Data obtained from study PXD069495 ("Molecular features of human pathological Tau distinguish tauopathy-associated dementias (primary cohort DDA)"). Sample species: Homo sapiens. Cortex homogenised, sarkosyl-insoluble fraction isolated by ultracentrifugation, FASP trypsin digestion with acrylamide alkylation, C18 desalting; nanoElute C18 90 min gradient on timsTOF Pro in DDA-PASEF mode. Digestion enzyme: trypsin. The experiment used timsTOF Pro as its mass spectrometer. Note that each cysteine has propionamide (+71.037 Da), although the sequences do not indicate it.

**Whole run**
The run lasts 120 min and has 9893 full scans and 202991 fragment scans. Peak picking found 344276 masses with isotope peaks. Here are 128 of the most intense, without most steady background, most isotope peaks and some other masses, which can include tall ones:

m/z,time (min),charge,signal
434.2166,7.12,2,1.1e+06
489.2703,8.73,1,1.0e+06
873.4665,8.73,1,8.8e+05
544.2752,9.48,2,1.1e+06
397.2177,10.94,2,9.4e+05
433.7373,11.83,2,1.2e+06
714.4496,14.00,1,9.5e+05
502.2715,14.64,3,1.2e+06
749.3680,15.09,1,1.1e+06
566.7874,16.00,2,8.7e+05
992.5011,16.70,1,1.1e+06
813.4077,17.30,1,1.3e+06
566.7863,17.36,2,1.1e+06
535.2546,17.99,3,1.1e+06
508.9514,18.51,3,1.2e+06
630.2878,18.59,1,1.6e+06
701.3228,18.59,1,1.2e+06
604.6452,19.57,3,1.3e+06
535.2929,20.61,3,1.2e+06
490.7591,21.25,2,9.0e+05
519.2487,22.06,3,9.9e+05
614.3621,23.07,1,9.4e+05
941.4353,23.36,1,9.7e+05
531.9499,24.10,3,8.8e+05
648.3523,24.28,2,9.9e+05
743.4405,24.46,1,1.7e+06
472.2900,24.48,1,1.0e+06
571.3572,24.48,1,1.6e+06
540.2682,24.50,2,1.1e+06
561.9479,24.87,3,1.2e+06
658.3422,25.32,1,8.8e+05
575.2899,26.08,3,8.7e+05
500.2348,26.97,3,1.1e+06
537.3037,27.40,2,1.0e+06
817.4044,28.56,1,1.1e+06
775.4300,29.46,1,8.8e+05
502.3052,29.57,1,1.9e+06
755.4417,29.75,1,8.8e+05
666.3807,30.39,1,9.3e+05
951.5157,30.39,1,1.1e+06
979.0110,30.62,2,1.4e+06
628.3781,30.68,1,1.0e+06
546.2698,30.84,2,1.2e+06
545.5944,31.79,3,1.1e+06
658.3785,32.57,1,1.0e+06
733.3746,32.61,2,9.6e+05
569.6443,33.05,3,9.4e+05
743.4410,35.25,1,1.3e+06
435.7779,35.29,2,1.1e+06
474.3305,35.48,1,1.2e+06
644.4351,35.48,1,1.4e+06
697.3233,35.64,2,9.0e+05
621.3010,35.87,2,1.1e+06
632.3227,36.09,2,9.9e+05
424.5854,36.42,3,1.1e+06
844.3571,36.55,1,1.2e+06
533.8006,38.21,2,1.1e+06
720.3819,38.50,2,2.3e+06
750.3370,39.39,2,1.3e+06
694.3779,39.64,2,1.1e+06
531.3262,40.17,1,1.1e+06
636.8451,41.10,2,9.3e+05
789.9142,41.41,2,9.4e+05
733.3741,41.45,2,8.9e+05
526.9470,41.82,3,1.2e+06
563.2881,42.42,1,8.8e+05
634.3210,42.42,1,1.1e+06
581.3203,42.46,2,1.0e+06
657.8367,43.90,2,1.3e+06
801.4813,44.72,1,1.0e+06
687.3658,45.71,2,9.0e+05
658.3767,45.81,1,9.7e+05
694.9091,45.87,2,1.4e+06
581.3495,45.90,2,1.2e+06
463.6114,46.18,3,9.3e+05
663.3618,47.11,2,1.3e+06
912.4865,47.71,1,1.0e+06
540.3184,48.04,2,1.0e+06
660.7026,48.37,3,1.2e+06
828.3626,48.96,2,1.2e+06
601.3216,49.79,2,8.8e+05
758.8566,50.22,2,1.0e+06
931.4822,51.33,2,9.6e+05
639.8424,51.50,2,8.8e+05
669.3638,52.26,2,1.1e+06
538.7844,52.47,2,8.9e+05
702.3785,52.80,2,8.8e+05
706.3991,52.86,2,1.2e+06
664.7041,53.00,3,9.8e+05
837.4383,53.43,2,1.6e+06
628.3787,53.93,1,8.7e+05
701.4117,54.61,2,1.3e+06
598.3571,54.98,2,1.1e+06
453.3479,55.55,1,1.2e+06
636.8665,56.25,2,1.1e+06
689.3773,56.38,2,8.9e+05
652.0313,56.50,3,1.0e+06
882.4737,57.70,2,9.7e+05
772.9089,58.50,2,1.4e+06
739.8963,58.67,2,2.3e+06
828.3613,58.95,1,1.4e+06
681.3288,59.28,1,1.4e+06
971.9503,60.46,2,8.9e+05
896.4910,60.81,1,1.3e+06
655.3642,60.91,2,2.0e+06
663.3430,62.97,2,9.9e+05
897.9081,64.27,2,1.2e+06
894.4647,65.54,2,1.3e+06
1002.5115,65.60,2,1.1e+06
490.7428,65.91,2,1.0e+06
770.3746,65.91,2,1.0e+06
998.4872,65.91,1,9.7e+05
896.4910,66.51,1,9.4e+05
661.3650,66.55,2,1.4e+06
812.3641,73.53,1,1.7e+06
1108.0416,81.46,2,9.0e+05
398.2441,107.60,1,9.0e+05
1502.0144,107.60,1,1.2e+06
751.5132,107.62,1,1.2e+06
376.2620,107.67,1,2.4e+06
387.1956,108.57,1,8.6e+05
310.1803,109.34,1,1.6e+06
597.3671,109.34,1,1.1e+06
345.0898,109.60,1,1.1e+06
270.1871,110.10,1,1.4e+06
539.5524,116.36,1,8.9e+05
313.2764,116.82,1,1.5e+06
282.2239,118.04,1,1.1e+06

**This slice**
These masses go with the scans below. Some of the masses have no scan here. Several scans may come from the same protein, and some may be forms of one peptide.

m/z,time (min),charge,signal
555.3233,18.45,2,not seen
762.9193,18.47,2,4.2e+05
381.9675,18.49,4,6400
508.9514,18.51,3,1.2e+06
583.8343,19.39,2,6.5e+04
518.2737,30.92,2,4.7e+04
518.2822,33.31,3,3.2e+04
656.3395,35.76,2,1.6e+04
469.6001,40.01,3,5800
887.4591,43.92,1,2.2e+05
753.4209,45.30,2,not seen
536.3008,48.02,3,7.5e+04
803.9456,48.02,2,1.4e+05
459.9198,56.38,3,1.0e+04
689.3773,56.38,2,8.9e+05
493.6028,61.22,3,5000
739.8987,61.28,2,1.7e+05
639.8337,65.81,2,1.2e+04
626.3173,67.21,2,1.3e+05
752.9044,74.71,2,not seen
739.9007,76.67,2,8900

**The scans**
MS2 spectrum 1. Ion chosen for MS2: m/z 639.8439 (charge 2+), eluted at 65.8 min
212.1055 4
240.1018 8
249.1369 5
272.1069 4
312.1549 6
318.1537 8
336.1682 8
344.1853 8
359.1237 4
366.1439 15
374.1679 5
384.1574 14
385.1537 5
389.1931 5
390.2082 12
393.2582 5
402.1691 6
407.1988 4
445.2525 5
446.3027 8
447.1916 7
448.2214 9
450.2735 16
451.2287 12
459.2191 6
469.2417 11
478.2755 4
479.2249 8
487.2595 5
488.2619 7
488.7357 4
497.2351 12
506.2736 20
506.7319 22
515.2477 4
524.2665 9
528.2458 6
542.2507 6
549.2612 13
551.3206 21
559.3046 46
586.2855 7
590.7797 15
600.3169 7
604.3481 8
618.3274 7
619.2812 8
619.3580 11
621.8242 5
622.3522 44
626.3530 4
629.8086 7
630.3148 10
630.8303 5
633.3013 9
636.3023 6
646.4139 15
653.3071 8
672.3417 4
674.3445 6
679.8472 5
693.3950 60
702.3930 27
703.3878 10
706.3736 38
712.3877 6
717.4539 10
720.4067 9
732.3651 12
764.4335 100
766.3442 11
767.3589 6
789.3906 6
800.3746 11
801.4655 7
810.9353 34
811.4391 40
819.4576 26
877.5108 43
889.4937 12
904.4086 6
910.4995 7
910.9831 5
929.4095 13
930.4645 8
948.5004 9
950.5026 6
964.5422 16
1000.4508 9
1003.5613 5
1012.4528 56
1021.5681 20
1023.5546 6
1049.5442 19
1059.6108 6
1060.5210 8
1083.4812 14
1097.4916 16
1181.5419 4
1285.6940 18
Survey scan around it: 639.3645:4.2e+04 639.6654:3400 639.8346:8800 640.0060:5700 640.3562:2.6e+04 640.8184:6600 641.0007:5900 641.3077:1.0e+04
Annotation: 450.2735 is y4, 551.3206 is y5, 622.3522 is y6, 693.3950 is y7, 764.4335 is y8, 877.5108 is y9, 964.5422 is y10, 1021.5681 is y11, 402.1691 is b5, 515.2477 is b6, 586.2855 is b7, 604.3481 is y6-H2O, 1003.5613 is y11-H2O, 240.1018 is b3-H2O, 384.1574 is b5-H2O, 497.2351 is b6-H2O, 374.1679 is a5, 630.8303 is precursor-H2O(2+)
Candidate: EGAGSIAAATGFVK
Confidence: secure
Alternatives: -
Protein: Alpha-synuclein (SNCA, P37840)

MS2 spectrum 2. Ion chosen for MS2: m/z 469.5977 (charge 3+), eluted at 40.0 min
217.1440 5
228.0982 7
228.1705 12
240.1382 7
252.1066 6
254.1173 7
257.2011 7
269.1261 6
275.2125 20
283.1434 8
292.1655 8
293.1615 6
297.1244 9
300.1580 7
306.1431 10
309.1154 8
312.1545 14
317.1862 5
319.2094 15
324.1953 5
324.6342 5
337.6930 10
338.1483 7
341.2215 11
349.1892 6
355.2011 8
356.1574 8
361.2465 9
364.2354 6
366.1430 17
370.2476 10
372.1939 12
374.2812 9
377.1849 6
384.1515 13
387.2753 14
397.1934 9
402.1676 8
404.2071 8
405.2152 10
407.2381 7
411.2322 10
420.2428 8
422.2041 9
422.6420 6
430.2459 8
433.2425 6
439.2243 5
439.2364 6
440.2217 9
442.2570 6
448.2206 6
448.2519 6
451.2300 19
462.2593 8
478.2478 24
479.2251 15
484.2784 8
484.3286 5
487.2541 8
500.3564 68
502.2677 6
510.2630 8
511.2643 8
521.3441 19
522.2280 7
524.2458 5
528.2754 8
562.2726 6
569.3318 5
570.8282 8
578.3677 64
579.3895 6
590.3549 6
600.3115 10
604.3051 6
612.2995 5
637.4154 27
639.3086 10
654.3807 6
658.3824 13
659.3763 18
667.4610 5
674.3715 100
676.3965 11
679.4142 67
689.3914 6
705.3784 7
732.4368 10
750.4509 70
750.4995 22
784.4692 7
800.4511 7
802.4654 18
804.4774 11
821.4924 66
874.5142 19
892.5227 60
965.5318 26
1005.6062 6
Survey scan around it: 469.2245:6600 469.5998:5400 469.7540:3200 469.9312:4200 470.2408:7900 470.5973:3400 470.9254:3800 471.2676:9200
Against scan 1, this peptide measures about 128.10 Da heavier. The peaks in common include scan 1's b5. Moved by the same mass: scan 1's y4 to 578.3677 (y5 here), y5 to 679.4142 (y6 here), y6 to 750.4509 (y7 here), y7 to 821.4924 (y8 here), y8 to 892.5227 (y9 here).
Annotation: 275.2125 is y2, 374.2812 is y3, 521.3441 is y4, 578.3677 is y5, 679.4142 is y6, 750.4509 is y7, 821.4924 is y8, 892.5227 is y9, 1005.6062 is y10, 402.1676 is b5, 732.4368 is y7-H2O, 804.4774 is y8-NH3, 874.5142 is y9-H2O, 297.1244 is b4-H2O, 384.1515 is b5-H2O, 639.3086 is b8-H2O, 306.1431 is internal TGF, 377.1849 is internal ATGF, 405.2152 is internal TGFV
Candidate: EGAGSIAAATGFVKK
Confidence: secure
Alternatives: -
Protein: Alpha-synuclein (SNCA, P37840)

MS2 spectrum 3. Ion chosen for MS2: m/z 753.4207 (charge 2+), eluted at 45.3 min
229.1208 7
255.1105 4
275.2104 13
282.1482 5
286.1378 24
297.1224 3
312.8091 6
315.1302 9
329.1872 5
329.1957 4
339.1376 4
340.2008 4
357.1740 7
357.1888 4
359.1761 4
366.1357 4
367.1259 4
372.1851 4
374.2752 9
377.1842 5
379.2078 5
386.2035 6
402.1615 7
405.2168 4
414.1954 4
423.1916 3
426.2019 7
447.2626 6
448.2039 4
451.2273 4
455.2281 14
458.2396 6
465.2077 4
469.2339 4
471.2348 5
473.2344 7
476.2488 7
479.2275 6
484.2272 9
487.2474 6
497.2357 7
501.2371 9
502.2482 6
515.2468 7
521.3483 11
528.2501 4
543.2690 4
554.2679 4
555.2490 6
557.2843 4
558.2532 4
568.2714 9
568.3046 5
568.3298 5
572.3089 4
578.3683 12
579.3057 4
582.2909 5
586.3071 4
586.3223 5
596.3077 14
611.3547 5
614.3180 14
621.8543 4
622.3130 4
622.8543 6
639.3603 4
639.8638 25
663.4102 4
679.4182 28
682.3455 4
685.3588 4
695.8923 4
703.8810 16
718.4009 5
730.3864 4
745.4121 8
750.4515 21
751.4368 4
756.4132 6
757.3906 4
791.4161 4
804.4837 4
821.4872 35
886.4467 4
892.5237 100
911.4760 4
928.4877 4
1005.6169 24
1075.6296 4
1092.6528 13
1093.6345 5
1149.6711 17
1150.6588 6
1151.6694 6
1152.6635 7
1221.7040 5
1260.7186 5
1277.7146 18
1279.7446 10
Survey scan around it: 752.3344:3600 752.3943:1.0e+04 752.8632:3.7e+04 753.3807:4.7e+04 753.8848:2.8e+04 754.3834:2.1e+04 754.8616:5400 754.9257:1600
Relative to scan 2, this peptide measures about 99.06 Da heavier. Shared peaks include that scan's y3, y4, y5, y6, y7, y8, y9 and y10.
Annotation: 275.2104 is y2, 374.2752 is y3, 521.3483 is y4, 578.3683 is y5, 679.4182 is y6, 750.4515 is y7, 821.4872 is y8, 892.5237 is y9, 1005.6169 is y10, 1092.6528 is y11, 1149.6711 is y12, 1277.7146 is y14, 639.3603 is y14(2+), 703.8810 is y15(2+), 229.1208 is b2, 286.1378 is b3, 357.1740 is b4, 414.1954 is b5, 501.2371 is b6, 614.3180 is b7, 685.3588 is b8, 928.4877 is b11, 1075.6296 is y11-NH3, 1260.7186 is y14-NH3, 596.3077 is b7-H2O, 386.2035 is a5, 473.2344 is a6, 586.3223 is a7, 315.1302 is internal EGAG, 377.1842 is internal ATGF, 405.2168 is internal TGFV
Candidate: VEGAGSIAAATGFVKK
Confidence: secure
Alternatives: -
Protein: Alpha-synuclein (SNCA, P37840)

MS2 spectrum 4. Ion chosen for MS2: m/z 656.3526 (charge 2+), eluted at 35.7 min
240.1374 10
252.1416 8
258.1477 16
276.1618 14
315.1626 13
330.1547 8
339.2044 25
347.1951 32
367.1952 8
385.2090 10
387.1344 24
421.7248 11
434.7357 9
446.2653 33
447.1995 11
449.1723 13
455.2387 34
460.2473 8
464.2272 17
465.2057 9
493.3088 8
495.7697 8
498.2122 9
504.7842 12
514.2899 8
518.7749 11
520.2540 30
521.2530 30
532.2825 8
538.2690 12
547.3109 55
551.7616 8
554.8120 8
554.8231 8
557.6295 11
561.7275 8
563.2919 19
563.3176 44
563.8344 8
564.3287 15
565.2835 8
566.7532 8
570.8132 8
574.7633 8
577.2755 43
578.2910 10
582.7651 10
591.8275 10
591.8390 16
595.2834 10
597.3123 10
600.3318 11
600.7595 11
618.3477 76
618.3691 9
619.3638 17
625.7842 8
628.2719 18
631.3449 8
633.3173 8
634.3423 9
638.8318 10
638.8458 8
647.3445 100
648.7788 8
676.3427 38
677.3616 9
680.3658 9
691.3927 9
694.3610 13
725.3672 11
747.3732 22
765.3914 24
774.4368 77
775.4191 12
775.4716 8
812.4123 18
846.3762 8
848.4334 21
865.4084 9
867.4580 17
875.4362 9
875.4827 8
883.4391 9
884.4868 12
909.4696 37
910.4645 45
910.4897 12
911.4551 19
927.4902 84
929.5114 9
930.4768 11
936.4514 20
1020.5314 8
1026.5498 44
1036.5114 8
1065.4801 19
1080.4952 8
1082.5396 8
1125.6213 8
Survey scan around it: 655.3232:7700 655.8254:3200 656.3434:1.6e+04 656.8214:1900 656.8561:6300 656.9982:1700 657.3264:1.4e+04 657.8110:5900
Annotation: 347.1951 is y3, 446.2653 is y4, 547.3109 is y5, 618.3477 is y6, 774.4368 is y8, 927.4902 is y9, 1026.5498 is y10, 1125.6213 is y11, 563.3176 is y11(2+), 591.8275 is y12(2+), 385.2090 is b4, 538.2690 is b5, 595.2834 is b6, 694.3610 is b7, 765.3914 is b8, 518.7749 is b11(2+), 600.3318 is y6-H2O, 909.4696 is y9-H2O, 910.4645 is y9-NH3, 455.2387 is y9-H2O(2+), 504.7842 is y10-H2O(2+), 554.8120 is y11-NH3(2+), 367.1952 is b4-H2O, 520.2540 is b5-H2O, 577.2755 is b6-H2O, 676.3427 is b7-H2O, 747.3732 is b8-H2O, 848.4334 is b9-H2O, 258.1477 is a3, 647.3445 is precursor-H2O(2+)
Candidate: EGVVH(+15.99)GVATVAEK
Confidence: probable
Alternatives: -
Protein: Alpha-synuclein (SNCA, P37840)

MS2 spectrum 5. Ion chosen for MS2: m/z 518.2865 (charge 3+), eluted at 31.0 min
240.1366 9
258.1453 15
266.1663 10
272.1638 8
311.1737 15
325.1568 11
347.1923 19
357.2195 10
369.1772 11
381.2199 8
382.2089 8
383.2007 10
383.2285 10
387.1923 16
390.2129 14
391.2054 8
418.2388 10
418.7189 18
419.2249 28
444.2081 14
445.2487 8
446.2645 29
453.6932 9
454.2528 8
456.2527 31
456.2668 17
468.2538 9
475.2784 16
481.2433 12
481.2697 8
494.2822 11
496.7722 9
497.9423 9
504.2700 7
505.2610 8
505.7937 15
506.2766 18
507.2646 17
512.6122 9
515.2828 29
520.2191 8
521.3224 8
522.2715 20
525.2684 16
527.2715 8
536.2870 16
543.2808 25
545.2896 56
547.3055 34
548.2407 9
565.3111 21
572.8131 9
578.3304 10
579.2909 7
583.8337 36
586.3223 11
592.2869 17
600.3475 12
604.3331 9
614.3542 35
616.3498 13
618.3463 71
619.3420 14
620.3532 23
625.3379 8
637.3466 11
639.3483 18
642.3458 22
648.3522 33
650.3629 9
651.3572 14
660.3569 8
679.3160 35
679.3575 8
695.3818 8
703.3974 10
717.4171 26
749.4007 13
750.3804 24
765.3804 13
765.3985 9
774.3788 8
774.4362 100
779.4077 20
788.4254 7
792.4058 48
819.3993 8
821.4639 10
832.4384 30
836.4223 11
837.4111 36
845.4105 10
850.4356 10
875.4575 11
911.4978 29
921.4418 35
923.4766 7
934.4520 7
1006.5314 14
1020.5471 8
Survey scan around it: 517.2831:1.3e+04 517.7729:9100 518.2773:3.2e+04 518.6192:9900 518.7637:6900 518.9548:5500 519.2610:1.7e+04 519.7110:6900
Relative to scan 4, this peptide measures about 241.15 Da heavier. Recurring here: that scan's y3, y4, y5, y6 and y8. Shifted by that mass, divided by the ion's charge: scan 4's b5 to 779.4077 (b7 here), b6 to 836.4223 (b8 here), b8 to 1006.5314 (b10 here), b11(2+) to 639.3483 (b13(2+) here).
Annotation: 347.1923 is y3, 446.2645 is y4, 547.3055 is y5, 618.3463 is y6, 717.4171 is y7, 774.4362 is y8, 911.4978 is y9, 456.2527 is y9(2+), 505.7937 is y10(2+), 583.8337 is y12(2+), 648.3522 is y13(2+), 258.1453 is b2, 387.1923 is b3, 444.2081 is b4, 543.2808 is b5, 642.3458 is b6, 779.4077 is b7, 390.2129 is b7(2+), 836.4223 is b8, 418.7189 is b8(2+), 468.2538 is b9(2+), 1006.5314 is b10, 639.3483 is b13(2+), 496.7722 is y10-H2O(2+), 703.3974 is y14-H2O(2+), 240.1366 is b2-H2O, 369.1772 is b3-H2O, 525.2684 is b5-H2O, 819.3993 is b8-NH3, 545.2896 is b11-H2O(2+), 515.2828 is a5, 614.3542 is a6, 512.6122 is precursor-NH3(3+), 272.1638 is internal VAT
Candidate: (+27.99)-TKEGVVHGVATVAEK
Confidence: favoured
Alternatives: T(+27.99)KEGVVHGVATVAEK (outside chance)
Same sequence; the site is what is uncertain.
Protein: Alpha-synuclein (SNCA, P37840)

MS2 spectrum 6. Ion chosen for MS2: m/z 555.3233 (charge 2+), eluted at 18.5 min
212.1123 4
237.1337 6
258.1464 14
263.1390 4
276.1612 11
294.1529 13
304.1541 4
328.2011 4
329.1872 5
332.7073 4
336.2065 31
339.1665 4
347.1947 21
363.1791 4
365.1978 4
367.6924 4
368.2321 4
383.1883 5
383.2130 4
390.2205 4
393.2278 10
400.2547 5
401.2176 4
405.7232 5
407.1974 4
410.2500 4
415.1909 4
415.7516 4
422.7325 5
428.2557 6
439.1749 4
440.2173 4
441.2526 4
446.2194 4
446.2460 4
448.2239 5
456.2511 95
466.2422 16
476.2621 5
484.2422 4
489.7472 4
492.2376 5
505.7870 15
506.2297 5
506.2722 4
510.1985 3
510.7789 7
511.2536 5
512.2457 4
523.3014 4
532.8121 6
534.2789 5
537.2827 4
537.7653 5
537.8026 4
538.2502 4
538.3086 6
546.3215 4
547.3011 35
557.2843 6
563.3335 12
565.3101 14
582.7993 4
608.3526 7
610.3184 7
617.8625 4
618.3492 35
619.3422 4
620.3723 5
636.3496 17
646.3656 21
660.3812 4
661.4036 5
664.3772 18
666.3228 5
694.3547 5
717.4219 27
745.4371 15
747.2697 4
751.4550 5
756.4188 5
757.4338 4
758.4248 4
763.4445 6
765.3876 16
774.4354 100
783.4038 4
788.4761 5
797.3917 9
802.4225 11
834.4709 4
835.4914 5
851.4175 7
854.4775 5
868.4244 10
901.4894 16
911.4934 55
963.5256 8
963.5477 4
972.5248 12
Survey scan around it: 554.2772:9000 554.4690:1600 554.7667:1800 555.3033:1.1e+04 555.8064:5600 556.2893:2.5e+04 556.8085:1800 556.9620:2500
Against scan 4, this peptide measures about 202.06 Da lighter. Recurring here: that scan's y3, y5, y6 and y8. Moved by the same mass: that scan's b5 to 336.2065 (b3 here), b6 to 393.2278 (b4 here), b8 to 563.3335 (b6 here).
Annotation: 347.1947 is y3, 547.3011 is y5, 618.3492 is y6, 717.4219 is y7, 774.4354 is y8, 911.4934 is y9, 456.2511 is y9(2+), 505.7870 is y10(2+), 336.2065 is b3, 393.2278 is b4, 563.3335 is b6, 664.3772 is b7, 763.4445 is b8, 834.4709 is b9, 963.5256 is b10, 258.1464 is y2-H2O, 329.1872 is y3-H2O, 428.2557 is y4-H2O, 756.4188 is y8-H2O, 646.3656 is b7-H2O, 745.4371 is b8-H2O, 546.3215 is precursor-H2O(2+), 237.1337 is internal VH
Candidate: VVHGVATVAEK
Confidence: secure
Alternatives: -
Protein: Alpha-synuclein (SNCA, P37840)

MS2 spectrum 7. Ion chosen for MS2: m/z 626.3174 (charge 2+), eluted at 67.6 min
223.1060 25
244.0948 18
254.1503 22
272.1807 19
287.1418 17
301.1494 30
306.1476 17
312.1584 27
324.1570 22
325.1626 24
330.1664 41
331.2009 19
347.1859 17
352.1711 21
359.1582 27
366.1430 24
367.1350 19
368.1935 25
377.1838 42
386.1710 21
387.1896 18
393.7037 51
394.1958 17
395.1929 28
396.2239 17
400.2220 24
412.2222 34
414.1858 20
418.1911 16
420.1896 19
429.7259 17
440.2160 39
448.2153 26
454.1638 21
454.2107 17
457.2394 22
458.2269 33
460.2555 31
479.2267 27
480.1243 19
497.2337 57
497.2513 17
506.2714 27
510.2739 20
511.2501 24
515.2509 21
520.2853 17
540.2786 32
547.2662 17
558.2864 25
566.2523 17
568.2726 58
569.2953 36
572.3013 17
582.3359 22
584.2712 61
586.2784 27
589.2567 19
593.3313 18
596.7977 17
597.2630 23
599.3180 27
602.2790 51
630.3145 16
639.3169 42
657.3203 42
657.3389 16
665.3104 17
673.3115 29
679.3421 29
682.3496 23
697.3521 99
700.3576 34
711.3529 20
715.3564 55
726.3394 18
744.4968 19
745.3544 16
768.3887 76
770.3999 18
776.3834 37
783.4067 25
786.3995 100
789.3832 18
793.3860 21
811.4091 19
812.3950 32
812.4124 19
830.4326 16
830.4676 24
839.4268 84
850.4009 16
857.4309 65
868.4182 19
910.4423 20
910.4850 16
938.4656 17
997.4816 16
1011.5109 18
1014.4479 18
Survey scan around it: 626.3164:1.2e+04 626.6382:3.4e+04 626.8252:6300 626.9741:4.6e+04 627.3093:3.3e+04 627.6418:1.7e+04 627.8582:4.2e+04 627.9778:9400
Annotation: 223.1060 is y2, 324.1570 is y3, 395.1929 is y4, 330.1664 is b3, 387.1896 is b4, 458.2269 is b5, 515.2509 is b6, 602.2790 is b7, 715.3564 is b8, 786.3995 is b9, 857.4309 is b10, 306.1476 is y3-H2O, 377.1838 is y4-H2O, 448.2153 is y5-H2O, 776.3834 is y9-H2O, 312.1584 is b3-H2O, 440.2160 is b5-H2O, 497.2337 is b6-H2O, 584.2712 is b7-H2O, 697.3521 is b8-H2O, 768.3887 is b9-H2O, 839.4268 is b10-H2O, 1011.5109 is b12-H2O, 301.1494 is internal AATG
Candidate: TVEGAGSIAAATGF
Confidence: secure
Alternatives: -
Protein: Alpha-synuclein (SNCA, P37840)

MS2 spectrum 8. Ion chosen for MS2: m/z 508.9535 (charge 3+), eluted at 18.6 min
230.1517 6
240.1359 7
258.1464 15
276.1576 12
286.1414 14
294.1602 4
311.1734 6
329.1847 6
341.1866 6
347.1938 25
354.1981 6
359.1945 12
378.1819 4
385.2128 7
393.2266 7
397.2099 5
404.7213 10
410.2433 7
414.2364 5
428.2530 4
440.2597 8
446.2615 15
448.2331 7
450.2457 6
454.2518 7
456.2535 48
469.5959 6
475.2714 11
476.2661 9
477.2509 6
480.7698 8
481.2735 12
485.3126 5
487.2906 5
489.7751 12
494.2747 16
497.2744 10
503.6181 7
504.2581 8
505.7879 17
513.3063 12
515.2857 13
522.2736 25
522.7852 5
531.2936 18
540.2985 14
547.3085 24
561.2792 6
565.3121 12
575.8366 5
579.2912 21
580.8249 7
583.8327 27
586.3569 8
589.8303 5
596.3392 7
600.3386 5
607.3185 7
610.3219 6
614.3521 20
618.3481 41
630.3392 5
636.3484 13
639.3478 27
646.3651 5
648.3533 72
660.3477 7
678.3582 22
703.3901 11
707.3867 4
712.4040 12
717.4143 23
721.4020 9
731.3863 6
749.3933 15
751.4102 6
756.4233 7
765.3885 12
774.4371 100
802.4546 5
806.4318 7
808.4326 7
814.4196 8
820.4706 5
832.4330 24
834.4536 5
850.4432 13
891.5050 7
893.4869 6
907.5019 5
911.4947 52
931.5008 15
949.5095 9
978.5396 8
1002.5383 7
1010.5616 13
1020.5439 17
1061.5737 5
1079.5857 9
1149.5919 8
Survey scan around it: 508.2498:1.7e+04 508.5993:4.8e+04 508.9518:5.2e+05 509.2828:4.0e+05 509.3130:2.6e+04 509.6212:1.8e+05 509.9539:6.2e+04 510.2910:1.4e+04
Against scan 6, the neutral mass is about 415.21 Da heavier. The peaks in common include that scan's y3, y5, y6, y7, y8, y9, y9(2+) and y10(2+). Moved by the same mass: scan 6's b3 to 751.4102 (b7 here), b4 to 808.4326 (b8 here), b6 to 978.5396 (b10 here), b7 to 1079.5857 (b11 here).
Annotation: 276.1576 is y2, 347.1938 is y3, 446.2615 is y4, 547.3085 is y5, 618.3481 is y6, 717.4143 is y7, 774.4371 is y8, 911.4947 is y9, 456.2535 is y9(2+), 1010.5616 is y10, 505.7879 is y10(2+), 583.8327 is y12(2+), 648.3533 is y13(2+), 712.4040 is y14(2+), 475.2714 is y14(3+), 230.1517 is b2, 359.1945 is b3, 515.2857 is b5, 258.1464 is b5(2+), 614.3521 is b6, 751.4102 is b7, 808.4326 is b8, 404.7213 is b8(2+), 907.5019 is b9, 454.2518 is b9(2+), 978.5396 is b10, 489.7751 is b10(2+), 1079.5857 is b11, 540.2985 is b11(2+), 589.8303 is b12(2+), 329.1847 is y3-H2O, 428.2530 is y4-H2O, 600.3386 is y6-H2O, 756.4233 is y8-H2O, 893.4869 is y9-H2O, 639.3478 is y13-H2O(2+), 703.3901 is y14-H2O(2+), 341.1866 is b3-H2O, 497.2744 is b5-H2O, 596.3392 is b6-H2O, 480.7698 is b10-H2O(2+), 1061.5737 is b11-H2O, 531.2936 is b11-H2O(2+), 580.8249 is b12-H2O(2+), 487.2906 is a5, 586.3569 is a6, 286.1414 is internal EGV, 393.2266 is internal GVVH, 414.2364 is internal KEGV
Candidate: TKEGVVHGVATVAEK
Confidence: secure
Alternatives: -
Protein: Alpha-synuclein (SNCA, P37840)

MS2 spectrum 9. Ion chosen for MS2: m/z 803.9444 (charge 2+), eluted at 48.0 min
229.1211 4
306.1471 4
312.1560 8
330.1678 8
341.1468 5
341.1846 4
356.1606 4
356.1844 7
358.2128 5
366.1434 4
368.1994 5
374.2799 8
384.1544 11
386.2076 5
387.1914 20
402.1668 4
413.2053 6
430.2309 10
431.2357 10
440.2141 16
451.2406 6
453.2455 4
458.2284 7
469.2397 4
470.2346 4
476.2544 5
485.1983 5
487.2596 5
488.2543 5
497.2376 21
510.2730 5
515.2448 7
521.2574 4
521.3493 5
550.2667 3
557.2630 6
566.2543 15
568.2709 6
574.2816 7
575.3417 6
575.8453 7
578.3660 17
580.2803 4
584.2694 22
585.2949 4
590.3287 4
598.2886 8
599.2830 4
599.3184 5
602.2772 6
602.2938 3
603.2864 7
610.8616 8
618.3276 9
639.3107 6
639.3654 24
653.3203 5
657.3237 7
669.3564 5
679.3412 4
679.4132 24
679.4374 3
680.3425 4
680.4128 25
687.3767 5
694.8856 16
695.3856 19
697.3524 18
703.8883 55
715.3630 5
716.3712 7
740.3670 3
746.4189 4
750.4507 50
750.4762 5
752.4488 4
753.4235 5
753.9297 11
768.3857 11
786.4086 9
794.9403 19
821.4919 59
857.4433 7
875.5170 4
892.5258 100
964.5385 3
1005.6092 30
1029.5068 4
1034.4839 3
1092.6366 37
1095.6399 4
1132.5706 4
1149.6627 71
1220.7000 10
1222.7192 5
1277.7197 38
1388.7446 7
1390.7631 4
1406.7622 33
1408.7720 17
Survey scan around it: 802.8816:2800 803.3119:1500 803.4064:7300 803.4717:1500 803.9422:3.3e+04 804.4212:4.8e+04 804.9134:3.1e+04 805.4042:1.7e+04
Relative to scan 3, the neutral mass is about 101.05 Da heavier. The peaks in common include scan 3's y8, y9, y10, y11, y12, y14, y14(2+) and y15(2+). Moved by the same mass: scan 3's b2 to 330.1678 (b3 here), b3 to 387.1914 (b4 here), b4 to 458.2284 (b5 here), b5 to 515.2448 (b6 here), b6 to 602.2772 (b7 here).
Annotation: 374.2799 is y3, 521.3493 is y4, 578.3660 is y5, 679.4132 is y6, 750.4507 is y7, 821.4919 is y8, 892.5258 is y9, 1005.6092 is y10, 1092.6366 is y11, 1149.6627 is y12, 575.3417 is y12(2+), 1220.7000 is y13, 610.8616 is y13(2+), 1277.7197 is y14, 639.3654 is y14(2+), 1406.7622 is y15, 703.8883 is y15(2+), 753.4235 is y16(2+), 330.1678 is b3, 387.1914 is b4, 458.2284 is b5, 515.2448 is b6, 602.2772 is b7, 715.3630 is b8, 786.4086 is b9, 857.4433 is b10, 1029.5068 is b12, 1388.7446 is y15-H2O, 694.8856 is y15-H2O(2+), 695.3856 is y15-NH3(2+), 312.1560 is b3-H2O, 440.2141 is b5-H2O, 497.2376 is b6-H2O, 584.2694 is b7-H2O, 697.3524 is b8-H2O, 768.3857 is b9-H2O, 430.2309 is a5, 574.2816 is a7, 794.9403 is precursor-H2O(2+), 306.1471 is internal TGF, 575.8453 is y12(2+) iso1
Candidate: TVEGAGSIAAATGFVKK
Confidence: secure
Alternatives: -
Protein: Alpha-synuclein (SNCA, P37840)

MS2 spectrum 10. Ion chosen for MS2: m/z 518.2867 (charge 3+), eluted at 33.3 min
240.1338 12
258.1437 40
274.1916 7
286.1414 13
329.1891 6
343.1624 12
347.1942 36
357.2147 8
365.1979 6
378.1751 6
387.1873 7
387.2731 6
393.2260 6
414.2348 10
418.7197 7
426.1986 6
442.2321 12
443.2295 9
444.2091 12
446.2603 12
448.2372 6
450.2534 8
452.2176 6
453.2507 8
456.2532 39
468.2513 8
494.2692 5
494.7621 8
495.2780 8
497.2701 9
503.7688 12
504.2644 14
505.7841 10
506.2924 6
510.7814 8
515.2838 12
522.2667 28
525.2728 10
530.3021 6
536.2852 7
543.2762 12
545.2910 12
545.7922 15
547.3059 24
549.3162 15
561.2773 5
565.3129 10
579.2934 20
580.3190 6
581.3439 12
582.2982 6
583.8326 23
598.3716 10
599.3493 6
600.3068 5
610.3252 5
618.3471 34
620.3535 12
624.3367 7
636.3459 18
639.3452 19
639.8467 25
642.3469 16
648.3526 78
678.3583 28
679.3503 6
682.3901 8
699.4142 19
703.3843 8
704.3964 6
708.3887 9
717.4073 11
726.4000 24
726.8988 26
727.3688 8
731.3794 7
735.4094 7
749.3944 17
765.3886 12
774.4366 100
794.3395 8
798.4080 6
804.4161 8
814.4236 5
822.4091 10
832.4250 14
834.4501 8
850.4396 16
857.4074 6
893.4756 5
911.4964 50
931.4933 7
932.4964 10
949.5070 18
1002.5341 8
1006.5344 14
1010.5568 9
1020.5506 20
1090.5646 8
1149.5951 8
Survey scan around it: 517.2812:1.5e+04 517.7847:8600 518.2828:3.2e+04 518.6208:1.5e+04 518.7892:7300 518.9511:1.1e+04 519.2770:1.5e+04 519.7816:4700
Annotation: 347.1942 is y3, 446.2603 is y4, 547.3059 is y5, 618.3471 is y6, 717.4073 is y7, 774.4366 is y8, 911.4964 is y9, 456.2532 is y9(2+), 1010.5568 is y10, 505.7841 is y10(2+), 583.8326 is y12(2+), 648.3526 is y13(2+), 258.1437 is b2, 387.1873 is b3, 444.2091 is b4, 543.2762 is b5, 642.3469 is b6, 418.7197 is b8(2+), 468.2513 is b9(2+), 1006.5344 is b10, 503.7688 is b10(2+), 639.3452 is b13(2+), 699.4142 is y7-H2O, 893.4756 is y9-H2O, 497.2701 is y10-NH3(2+), 639.8467 is y13-NH3(2+), 703.3843 is y14-H2O(2+), 240.1338 is b2-H2O, 426.1986 is b4-H2O, 525.2728 is b5-H2O, 624.3367 is b6-H2O, 494.7621 is b10-H2O(2+), 1090.5646 is b11-NH3, 545.2910 is b11-H2O(2+), 515.2838 is a5, 286.1414 is internal EGV, 393.2260 is internal GVVH, 414.2348 is internal KEGV, 545.7922 is b11-H2O(2+) iso1
Candidate: (+27.99)-TKEGVVHGVATVAEK
Confidence: outside chance
Alternatives: T(+27.99)KEGVVHGVATVAEK (outside chance); TK(+27.99)EGVVHGVATVAEK (outside chance)
Same sequence; the site is what is uncertain.
Protein: Alpha-synuclein (SNCA, P37840)

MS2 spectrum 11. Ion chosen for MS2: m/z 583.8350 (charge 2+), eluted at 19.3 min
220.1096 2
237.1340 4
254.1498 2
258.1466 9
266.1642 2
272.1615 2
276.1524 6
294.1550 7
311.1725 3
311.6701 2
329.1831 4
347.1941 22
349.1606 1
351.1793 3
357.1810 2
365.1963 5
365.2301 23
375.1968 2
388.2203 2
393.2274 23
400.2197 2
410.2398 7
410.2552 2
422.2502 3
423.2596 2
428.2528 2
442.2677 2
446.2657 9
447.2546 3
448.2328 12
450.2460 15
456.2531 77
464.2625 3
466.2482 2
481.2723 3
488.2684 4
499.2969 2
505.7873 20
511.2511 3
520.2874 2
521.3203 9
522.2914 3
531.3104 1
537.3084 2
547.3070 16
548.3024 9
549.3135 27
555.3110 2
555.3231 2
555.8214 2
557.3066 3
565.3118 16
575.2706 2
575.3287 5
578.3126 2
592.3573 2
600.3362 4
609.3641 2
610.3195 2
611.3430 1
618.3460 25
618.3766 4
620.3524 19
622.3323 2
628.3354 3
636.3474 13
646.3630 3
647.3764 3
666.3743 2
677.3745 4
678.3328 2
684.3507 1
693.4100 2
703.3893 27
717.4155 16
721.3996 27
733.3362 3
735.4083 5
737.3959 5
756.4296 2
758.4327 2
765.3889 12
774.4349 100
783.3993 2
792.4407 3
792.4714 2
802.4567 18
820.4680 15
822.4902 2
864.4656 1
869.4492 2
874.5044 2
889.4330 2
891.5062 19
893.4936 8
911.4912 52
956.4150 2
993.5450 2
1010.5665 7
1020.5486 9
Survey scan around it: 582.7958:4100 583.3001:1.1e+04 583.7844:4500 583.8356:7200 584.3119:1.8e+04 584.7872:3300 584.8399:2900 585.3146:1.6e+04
Against scan 6, this peptide measures about 57.02 Da heavier. Recurring here: that scan's y3, y5, y6, y7, y8, y9, y9(2+) and y10(2+). Moved by the same mass: scan 6's b3 to 393.2274 (b4 here), b4 to 450.2460 (b5 here), b6 to 620.3524 (b7 here), b7 to 721.3996 (b8 here), b8 to 820.4680 (b9 here).
Annotation: 276.1524 is y2, 347.1941 is y3, 446.2657 is y4, 547.3070 is y5, 618.3460 is y6, 717.4155 is y7, 774.4349 is y8, 911.4912 is y9, 456.2531 is y9(2+), 1010.5665 is y10, 505.7873 is y10(2+), 555.3231 is y11(2+), 393.2274 is b4, 450.2460 is b5, 549.3135 is b6, 620.3524 is b7, 721.3996 is b8, 820.4680 is b9, 891.5062 is b10, 1020.5486 is b11, 258.1466 is y2-H2O, 329.1831 is y3-H2O, 428.2528 is y4-H2O, 600.3362 is y6-H2O, 756.4296 is y8-H2O, 893.4936 is y9-H2O, 993.5450 is y10-NH3, 531.3104 is b6-H2O, 703.3893 is b8-H2O, 802.4567 is b9-H2O, 365.2301 is a4, 422.2502 is a5, 521.3203 is a6, 592.3573 is a7, 693.4100 is a8, 792.4714 is a9, 237.1340 is internal VH, 254.1498 is internal VAT-H2O, 272.1615 is internal VAT, 294.1550 is internal VHG, 365.1963 is internal HGVA, 555.8214 is y11(2+) iso1
Candidate: GVVHGVATVAEK
Confidence: secure
Alternatives: -
Protein: Alpha-synuclein (SNCA, P37840)

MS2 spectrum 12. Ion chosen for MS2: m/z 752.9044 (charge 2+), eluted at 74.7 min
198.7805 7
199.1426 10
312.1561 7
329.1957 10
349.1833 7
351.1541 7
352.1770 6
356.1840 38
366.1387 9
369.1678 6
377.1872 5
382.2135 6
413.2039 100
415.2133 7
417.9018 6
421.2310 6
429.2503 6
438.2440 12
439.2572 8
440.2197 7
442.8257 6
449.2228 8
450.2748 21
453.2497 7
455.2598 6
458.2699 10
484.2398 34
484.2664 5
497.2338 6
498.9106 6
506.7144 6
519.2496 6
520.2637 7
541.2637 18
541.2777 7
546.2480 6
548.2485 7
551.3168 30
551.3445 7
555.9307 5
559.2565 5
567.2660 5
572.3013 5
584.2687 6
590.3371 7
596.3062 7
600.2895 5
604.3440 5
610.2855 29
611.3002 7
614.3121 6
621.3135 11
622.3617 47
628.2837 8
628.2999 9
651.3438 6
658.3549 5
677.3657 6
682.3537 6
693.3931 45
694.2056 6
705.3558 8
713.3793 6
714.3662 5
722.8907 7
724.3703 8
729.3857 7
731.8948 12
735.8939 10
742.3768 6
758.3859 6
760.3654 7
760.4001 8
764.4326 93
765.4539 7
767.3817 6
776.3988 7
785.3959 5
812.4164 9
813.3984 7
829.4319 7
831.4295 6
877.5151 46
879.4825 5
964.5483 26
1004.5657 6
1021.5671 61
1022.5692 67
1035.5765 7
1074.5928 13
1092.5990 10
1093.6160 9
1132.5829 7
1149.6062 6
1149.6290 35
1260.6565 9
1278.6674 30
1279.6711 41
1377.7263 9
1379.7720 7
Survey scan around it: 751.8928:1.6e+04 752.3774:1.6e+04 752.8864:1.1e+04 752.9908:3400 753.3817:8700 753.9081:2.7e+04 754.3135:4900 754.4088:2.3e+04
Compared with scan 1, this peptide measures about 226.12 Da heavier. Shared peaks include scan 1's y4, y5, y6, y7, y8, y9, y10 and y11. Shifted by that mass: that scan's b5 to 628.2999 (b7 here), b7 to 812.4164 (b9 here).
Annotation: 450.2748 is y4, 551.3168 is y5, 622.3617 is y6, 693.3931 is y7, 764.4326 is y8, 877.5151 is y9, 439.2572 is y9(2+), 964.5483 is y10, 1021.5671 is y11, 1092.5990 is y12, 1149.6290 is y13, 1278.6674 is y14, 1377.7263 is y15, 356.1840 is b3, 413.2039 is b4, 484.2398 is b5, 541.2637 is b6, 628.2999 is b7, 812.4164 is b9, 604.3440 is y6-H2O, 1074.5928 is y12-H2O, 1132.5829 is y13-NH3, 1260.6565 is y14-H2O, 610.2855 is b7-H2O, 199.1426 is a2, 1022.5692 is y11 iso1, 1279.6711 is y14 iso1
Candidate: (+26.02)-TVEGAGSIAAATGFVK
Confidence: probable
Alternatives: -
Protein: Alpha-synuclein (SNCA, P37840)

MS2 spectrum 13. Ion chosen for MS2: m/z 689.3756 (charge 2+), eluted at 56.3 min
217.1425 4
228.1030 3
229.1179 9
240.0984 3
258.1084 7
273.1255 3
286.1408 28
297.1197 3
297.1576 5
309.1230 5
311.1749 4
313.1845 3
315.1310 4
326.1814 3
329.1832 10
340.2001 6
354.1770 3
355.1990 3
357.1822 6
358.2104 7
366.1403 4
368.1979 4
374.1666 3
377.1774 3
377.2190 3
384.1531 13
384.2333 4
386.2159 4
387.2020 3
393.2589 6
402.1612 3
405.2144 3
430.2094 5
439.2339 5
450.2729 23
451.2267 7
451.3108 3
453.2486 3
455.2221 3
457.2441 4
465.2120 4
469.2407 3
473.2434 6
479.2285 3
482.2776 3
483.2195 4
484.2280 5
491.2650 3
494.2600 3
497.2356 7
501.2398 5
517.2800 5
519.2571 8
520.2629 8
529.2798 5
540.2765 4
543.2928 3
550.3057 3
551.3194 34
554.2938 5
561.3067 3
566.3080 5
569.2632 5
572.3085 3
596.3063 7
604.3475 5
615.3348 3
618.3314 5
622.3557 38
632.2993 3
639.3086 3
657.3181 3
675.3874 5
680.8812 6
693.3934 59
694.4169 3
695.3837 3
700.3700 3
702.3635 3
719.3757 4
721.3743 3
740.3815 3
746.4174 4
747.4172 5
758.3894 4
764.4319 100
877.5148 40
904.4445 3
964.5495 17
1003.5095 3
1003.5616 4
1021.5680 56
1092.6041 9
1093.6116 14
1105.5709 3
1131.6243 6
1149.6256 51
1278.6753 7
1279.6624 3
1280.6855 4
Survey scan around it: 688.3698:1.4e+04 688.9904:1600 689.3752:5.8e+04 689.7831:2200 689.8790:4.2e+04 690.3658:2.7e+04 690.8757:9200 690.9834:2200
Against scan 1, this peptide measures about 99.06 Da heavier. Shared peaks include that scan's y4, y5, y6, y7, y8, y9, y10 and y11.
Annotation: 450.2729 is y4, 551.3194 is y5, 622.3557 is y6, 693.3934 is y7, 764.4319 is y8, 877.5148 is y9, 964.5495 is y10, 1021.5680 is y11, 1092.6041 is y12, 1149.6256 is y13, 1278.6753 is y14, 229.1179 is b2, 286.1408 is b3, 357.1822 is b4, 604.3475 is y6-H2O, 675.3874 is y7-H2O, 746.4174 is y8-H2O, 1003.5616 is y11-H2O, 1131.6243 is y13-H2O, 566.3080 is y13-H2O(2+), 483.2195 is b6-H2O, 596.3063 is b7-H2O, 329.1832 is a4, 240.0984 is internal EGA-H2O, 258.1084 is internal EGA, 315.1310 is internal EGAG, 405.2144 is internal TGFV
Candidate: VEGAGSIAAATGFVK
Confidence: secure
Alternatives: -
Protein: Alpha-synuclein (SNCA, P37840)

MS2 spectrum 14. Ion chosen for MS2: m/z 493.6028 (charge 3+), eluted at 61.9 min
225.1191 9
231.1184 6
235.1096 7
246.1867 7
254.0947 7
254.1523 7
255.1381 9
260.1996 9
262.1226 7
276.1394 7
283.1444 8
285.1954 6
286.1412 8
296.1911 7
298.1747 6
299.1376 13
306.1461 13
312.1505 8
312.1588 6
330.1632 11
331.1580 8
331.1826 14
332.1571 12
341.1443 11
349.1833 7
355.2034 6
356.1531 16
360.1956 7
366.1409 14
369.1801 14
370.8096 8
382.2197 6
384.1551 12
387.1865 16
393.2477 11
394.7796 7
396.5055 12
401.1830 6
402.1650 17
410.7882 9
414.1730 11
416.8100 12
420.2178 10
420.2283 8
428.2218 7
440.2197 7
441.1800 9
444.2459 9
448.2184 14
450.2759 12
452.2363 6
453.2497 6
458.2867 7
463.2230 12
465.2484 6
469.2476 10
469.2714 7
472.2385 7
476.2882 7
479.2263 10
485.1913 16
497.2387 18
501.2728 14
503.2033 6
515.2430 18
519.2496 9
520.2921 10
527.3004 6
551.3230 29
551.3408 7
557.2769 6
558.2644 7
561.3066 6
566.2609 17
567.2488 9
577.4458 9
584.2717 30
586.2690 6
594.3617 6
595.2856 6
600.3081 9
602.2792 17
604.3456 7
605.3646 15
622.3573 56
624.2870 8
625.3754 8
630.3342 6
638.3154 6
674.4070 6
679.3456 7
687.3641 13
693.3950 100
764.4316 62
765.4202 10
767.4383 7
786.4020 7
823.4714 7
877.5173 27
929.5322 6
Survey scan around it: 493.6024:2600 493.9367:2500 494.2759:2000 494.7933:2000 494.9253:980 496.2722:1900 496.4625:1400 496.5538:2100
Relative to scan 12, this peptide measures about 26.01 Da lighter. Recurring here: scan 12's y4, y5, y6, y7, y8 and y9. Shifted by that mass: scan 12's b4 to 387.1865, b6 to 515.2430, b7 to 602.2792, b9 to 786.4020.
Annotation: 393.2477 is y3, 450.2759 is y4, 551.3230 is y5, 622.3573 is y6, 693.3950 is y7, 764.4316 is y8, 877.5173 is y9, 330.1632 is b3, 387.1865 is b4, 515.2430 is b6, 602.2792 is b7, 786.4020 is b9, 604.3456 is y6-H2O, 312.1588 is b3-H2O, 369.1801 is b4-H2O, 440.2197 is b5-H2O, 497.2387 is b6-H2O, 584.2717 is b7-H2O, 286.1412 is internal VEG, 306.1461 is internal TGF
Candidate: TVEGAGSIAAATGFVK
Confidence: secure
Alternatives: -
Protein: Alpha-synuclein (SNCA, P37840)

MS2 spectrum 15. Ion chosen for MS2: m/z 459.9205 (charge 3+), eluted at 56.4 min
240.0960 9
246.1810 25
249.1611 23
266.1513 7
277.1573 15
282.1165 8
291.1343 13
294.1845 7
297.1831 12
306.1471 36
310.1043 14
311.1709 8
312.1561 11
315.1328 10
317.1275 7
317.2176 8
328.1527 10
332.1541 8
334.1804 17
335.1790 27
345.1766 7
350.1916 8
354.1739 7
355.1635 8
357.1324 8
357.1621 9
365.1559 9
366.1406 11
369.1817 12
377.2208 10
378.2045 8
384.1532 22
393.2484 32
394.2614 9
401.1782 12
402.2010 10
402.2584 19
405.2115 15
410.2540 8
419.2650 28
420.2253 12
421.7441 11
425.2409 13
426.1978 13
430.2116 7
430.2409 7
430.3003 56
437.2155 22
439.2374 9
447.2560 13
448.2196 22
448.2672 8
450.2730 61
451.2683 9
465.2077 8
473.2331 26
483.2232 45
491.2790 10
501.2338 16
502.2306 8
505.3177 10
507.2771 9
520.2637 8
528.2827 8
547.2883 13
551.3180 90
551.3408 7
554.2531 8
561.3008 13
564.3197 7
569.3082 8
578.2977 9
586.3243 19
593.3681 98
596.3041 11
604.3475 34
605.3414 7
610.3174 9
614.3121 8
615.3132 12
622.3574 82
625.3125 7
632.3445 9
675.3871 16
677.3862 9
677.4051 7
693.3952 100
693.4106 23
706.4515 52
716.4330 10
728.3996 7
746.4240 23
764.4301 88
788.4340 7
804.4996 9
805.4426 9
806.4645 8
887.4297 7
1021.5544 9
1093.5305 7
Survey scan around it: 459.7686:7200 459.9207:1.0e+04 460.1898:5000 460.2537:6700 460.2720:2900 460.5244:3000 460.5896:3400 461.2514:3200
Same neutral mass as scan 13, in a different charge state and at about the same time. Shared peaks include that scan's y4, y5, y6, y7, y8 and y11.
Annotation: 246.1810 is y2, 393.2484 is y3, 450.2730 is y4, 551.3180 is y5, 622.3574 is y6, 693.3952 is y7, 764.4301 is y8, 1021.5544 is y11, 501.2338 is b6, 614.3121 is b7, 604.3475 is y6-H2O, 605.3414 is y6-NH3, 675.3871 is y7-H2O, 746.4240 is y8-H2O, 483.2232 is b6-H2O, 596.3041 is b7-H2O, 473.2331 is a6, 306.1471 is internal TGF, 405.2115 is internal TGFV
Candidate: VEGAGSIAAATGFVK
Confidence: secure
Alternatives: -
Protein: Alpha-synuclein (SNCA, P37840)

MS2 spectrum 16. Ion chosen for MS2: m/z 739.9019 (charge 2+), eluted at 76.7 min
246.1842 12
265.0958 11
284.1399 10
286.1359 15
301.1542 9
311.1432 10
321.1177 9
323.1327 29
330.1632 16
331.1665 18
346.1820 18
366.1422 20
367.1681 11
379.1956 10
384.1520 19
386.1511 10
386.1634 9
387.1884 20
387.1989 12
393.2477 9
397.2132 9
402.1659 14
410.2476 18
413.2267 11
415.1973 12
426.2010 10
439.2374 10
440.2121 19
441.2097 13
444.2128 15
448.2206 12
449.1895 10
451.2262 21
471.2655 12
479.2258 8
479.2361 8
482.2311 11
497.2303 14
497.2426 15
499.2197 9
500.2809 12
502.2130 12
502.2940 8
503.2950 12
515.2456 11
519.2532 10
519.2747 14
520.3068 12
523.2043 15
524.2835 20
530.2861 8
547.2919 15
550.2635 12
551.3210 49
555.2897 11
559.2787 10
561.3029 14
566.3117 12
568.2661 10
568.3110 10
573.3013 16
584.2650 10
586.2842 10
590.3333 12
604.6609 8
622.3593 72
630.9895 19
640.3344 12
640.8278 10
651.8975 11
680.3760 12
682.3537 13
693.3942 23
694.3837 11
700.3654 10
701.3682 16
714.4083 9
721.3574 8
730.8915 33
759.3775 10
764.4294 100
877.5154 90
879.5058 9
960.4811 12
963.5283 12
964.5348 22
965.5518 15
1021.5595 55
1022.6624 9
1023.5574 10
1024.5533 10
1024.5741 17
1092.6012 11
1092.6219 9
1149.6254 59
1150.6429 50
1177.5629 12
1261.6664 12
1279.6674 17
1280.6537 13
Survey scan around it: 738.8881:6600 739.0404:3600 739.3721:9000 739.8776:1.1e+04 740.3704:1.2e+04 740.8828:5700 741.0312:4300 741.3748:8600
The same neutral mass as scan 14, at another charge, but 15 min later. Recurring here: that scan's b4, b6, y3, y5, y6, y7, y8 and y9.
Annotation: 246.1842 is y2, 393.2477 is y3, 551.3210 is y5, 622.3593 is y6, 693.3942 is y7, 764.4294 is y8, 877.5154 is y9, 964.5348 is y10, 1021.5595 is y11, 1092.6012 is y12, 1149.6254 is y13, 330.1632 is b3, 387.1884 is b4, 515.2456 is b6, 566.3117 is y13-H2O(2+), 1261.6664 is y14-NH3, 680.3760 is y15-H2O(2+), 440.2121 is b5-H2O, 497.2303 is b6-H2O, 584.2650 is b7-H2O, 730.8915 is precursor-H2O(2+)
Candidate: TVEGAGSIAAATGFVK
Confidence: secure
Alternatives: -
Protein: Alpha-synuclein (SNCA, P37840)

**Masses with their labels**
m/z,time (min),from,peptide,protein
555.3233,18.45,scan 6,VVHGVATVAEK,SNCA
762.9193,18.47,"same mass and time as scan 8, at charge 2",TKEGVVHGVATVAEK,SNCA
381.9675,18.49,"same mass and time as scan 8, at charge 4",TKEGVVHGVATVAEK,SNCA
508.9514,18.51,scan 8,TKEGVVHGVATVAEK,SNCA
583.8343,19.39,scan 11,GVVHGVATVAEK,SNCA
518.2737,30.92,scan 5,(+27.99)-TKEGVVHGVATVAEK (site uncertain),SNCA
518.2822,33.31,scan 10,(+27.99)-TKEGVVHGVATVAEK (site uncertain),SNCA
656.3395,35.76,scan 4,EGVVH(+15.99)GVATVAEK,SNCA
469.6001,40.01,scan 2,EGAGSIAAATGFVKK,SNCA
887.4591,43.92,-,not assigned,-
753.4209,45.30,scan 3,VEGAGSIAAATGFVKK,SNCA
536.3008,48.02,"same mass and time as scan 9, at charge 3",TVEGAGSIAAATGFVKK,SNCA
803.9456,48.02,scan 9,TVEGAGSIAAATGFVKK,SNCA
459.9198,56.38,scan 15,VEGAGSIAAATGFVK,SNCA
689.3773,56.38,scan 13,VEGAGSIAAATGFVK,SNCA
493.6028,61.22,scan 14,TVEGAGSIAAATGFVK,SNCA
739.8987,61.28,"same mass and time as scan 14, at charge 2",TVEGAGSIAAATGFVK,SNCA
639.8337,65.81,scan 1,EGAGSIAAATGFVK,SNCA
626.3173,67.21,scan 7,TVEGAGSIAAATGF,SNCA
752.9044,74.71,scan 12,(+26.02)-TVEGAGSIAAATGFVK,SNCA
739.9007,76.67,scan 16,TVEGAGSIAAATGFVK,SNCA

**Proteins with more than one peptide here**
- Scans 1, 2, 3, 4, 5, 6, 7, 8, 9, 10, 11, 12, 13, 14, 15 and 16: 11 peptides of Alpha-synuclein (SNCA, P37840). These scans cover residues 44-58 and 81-97 of its 140 residues.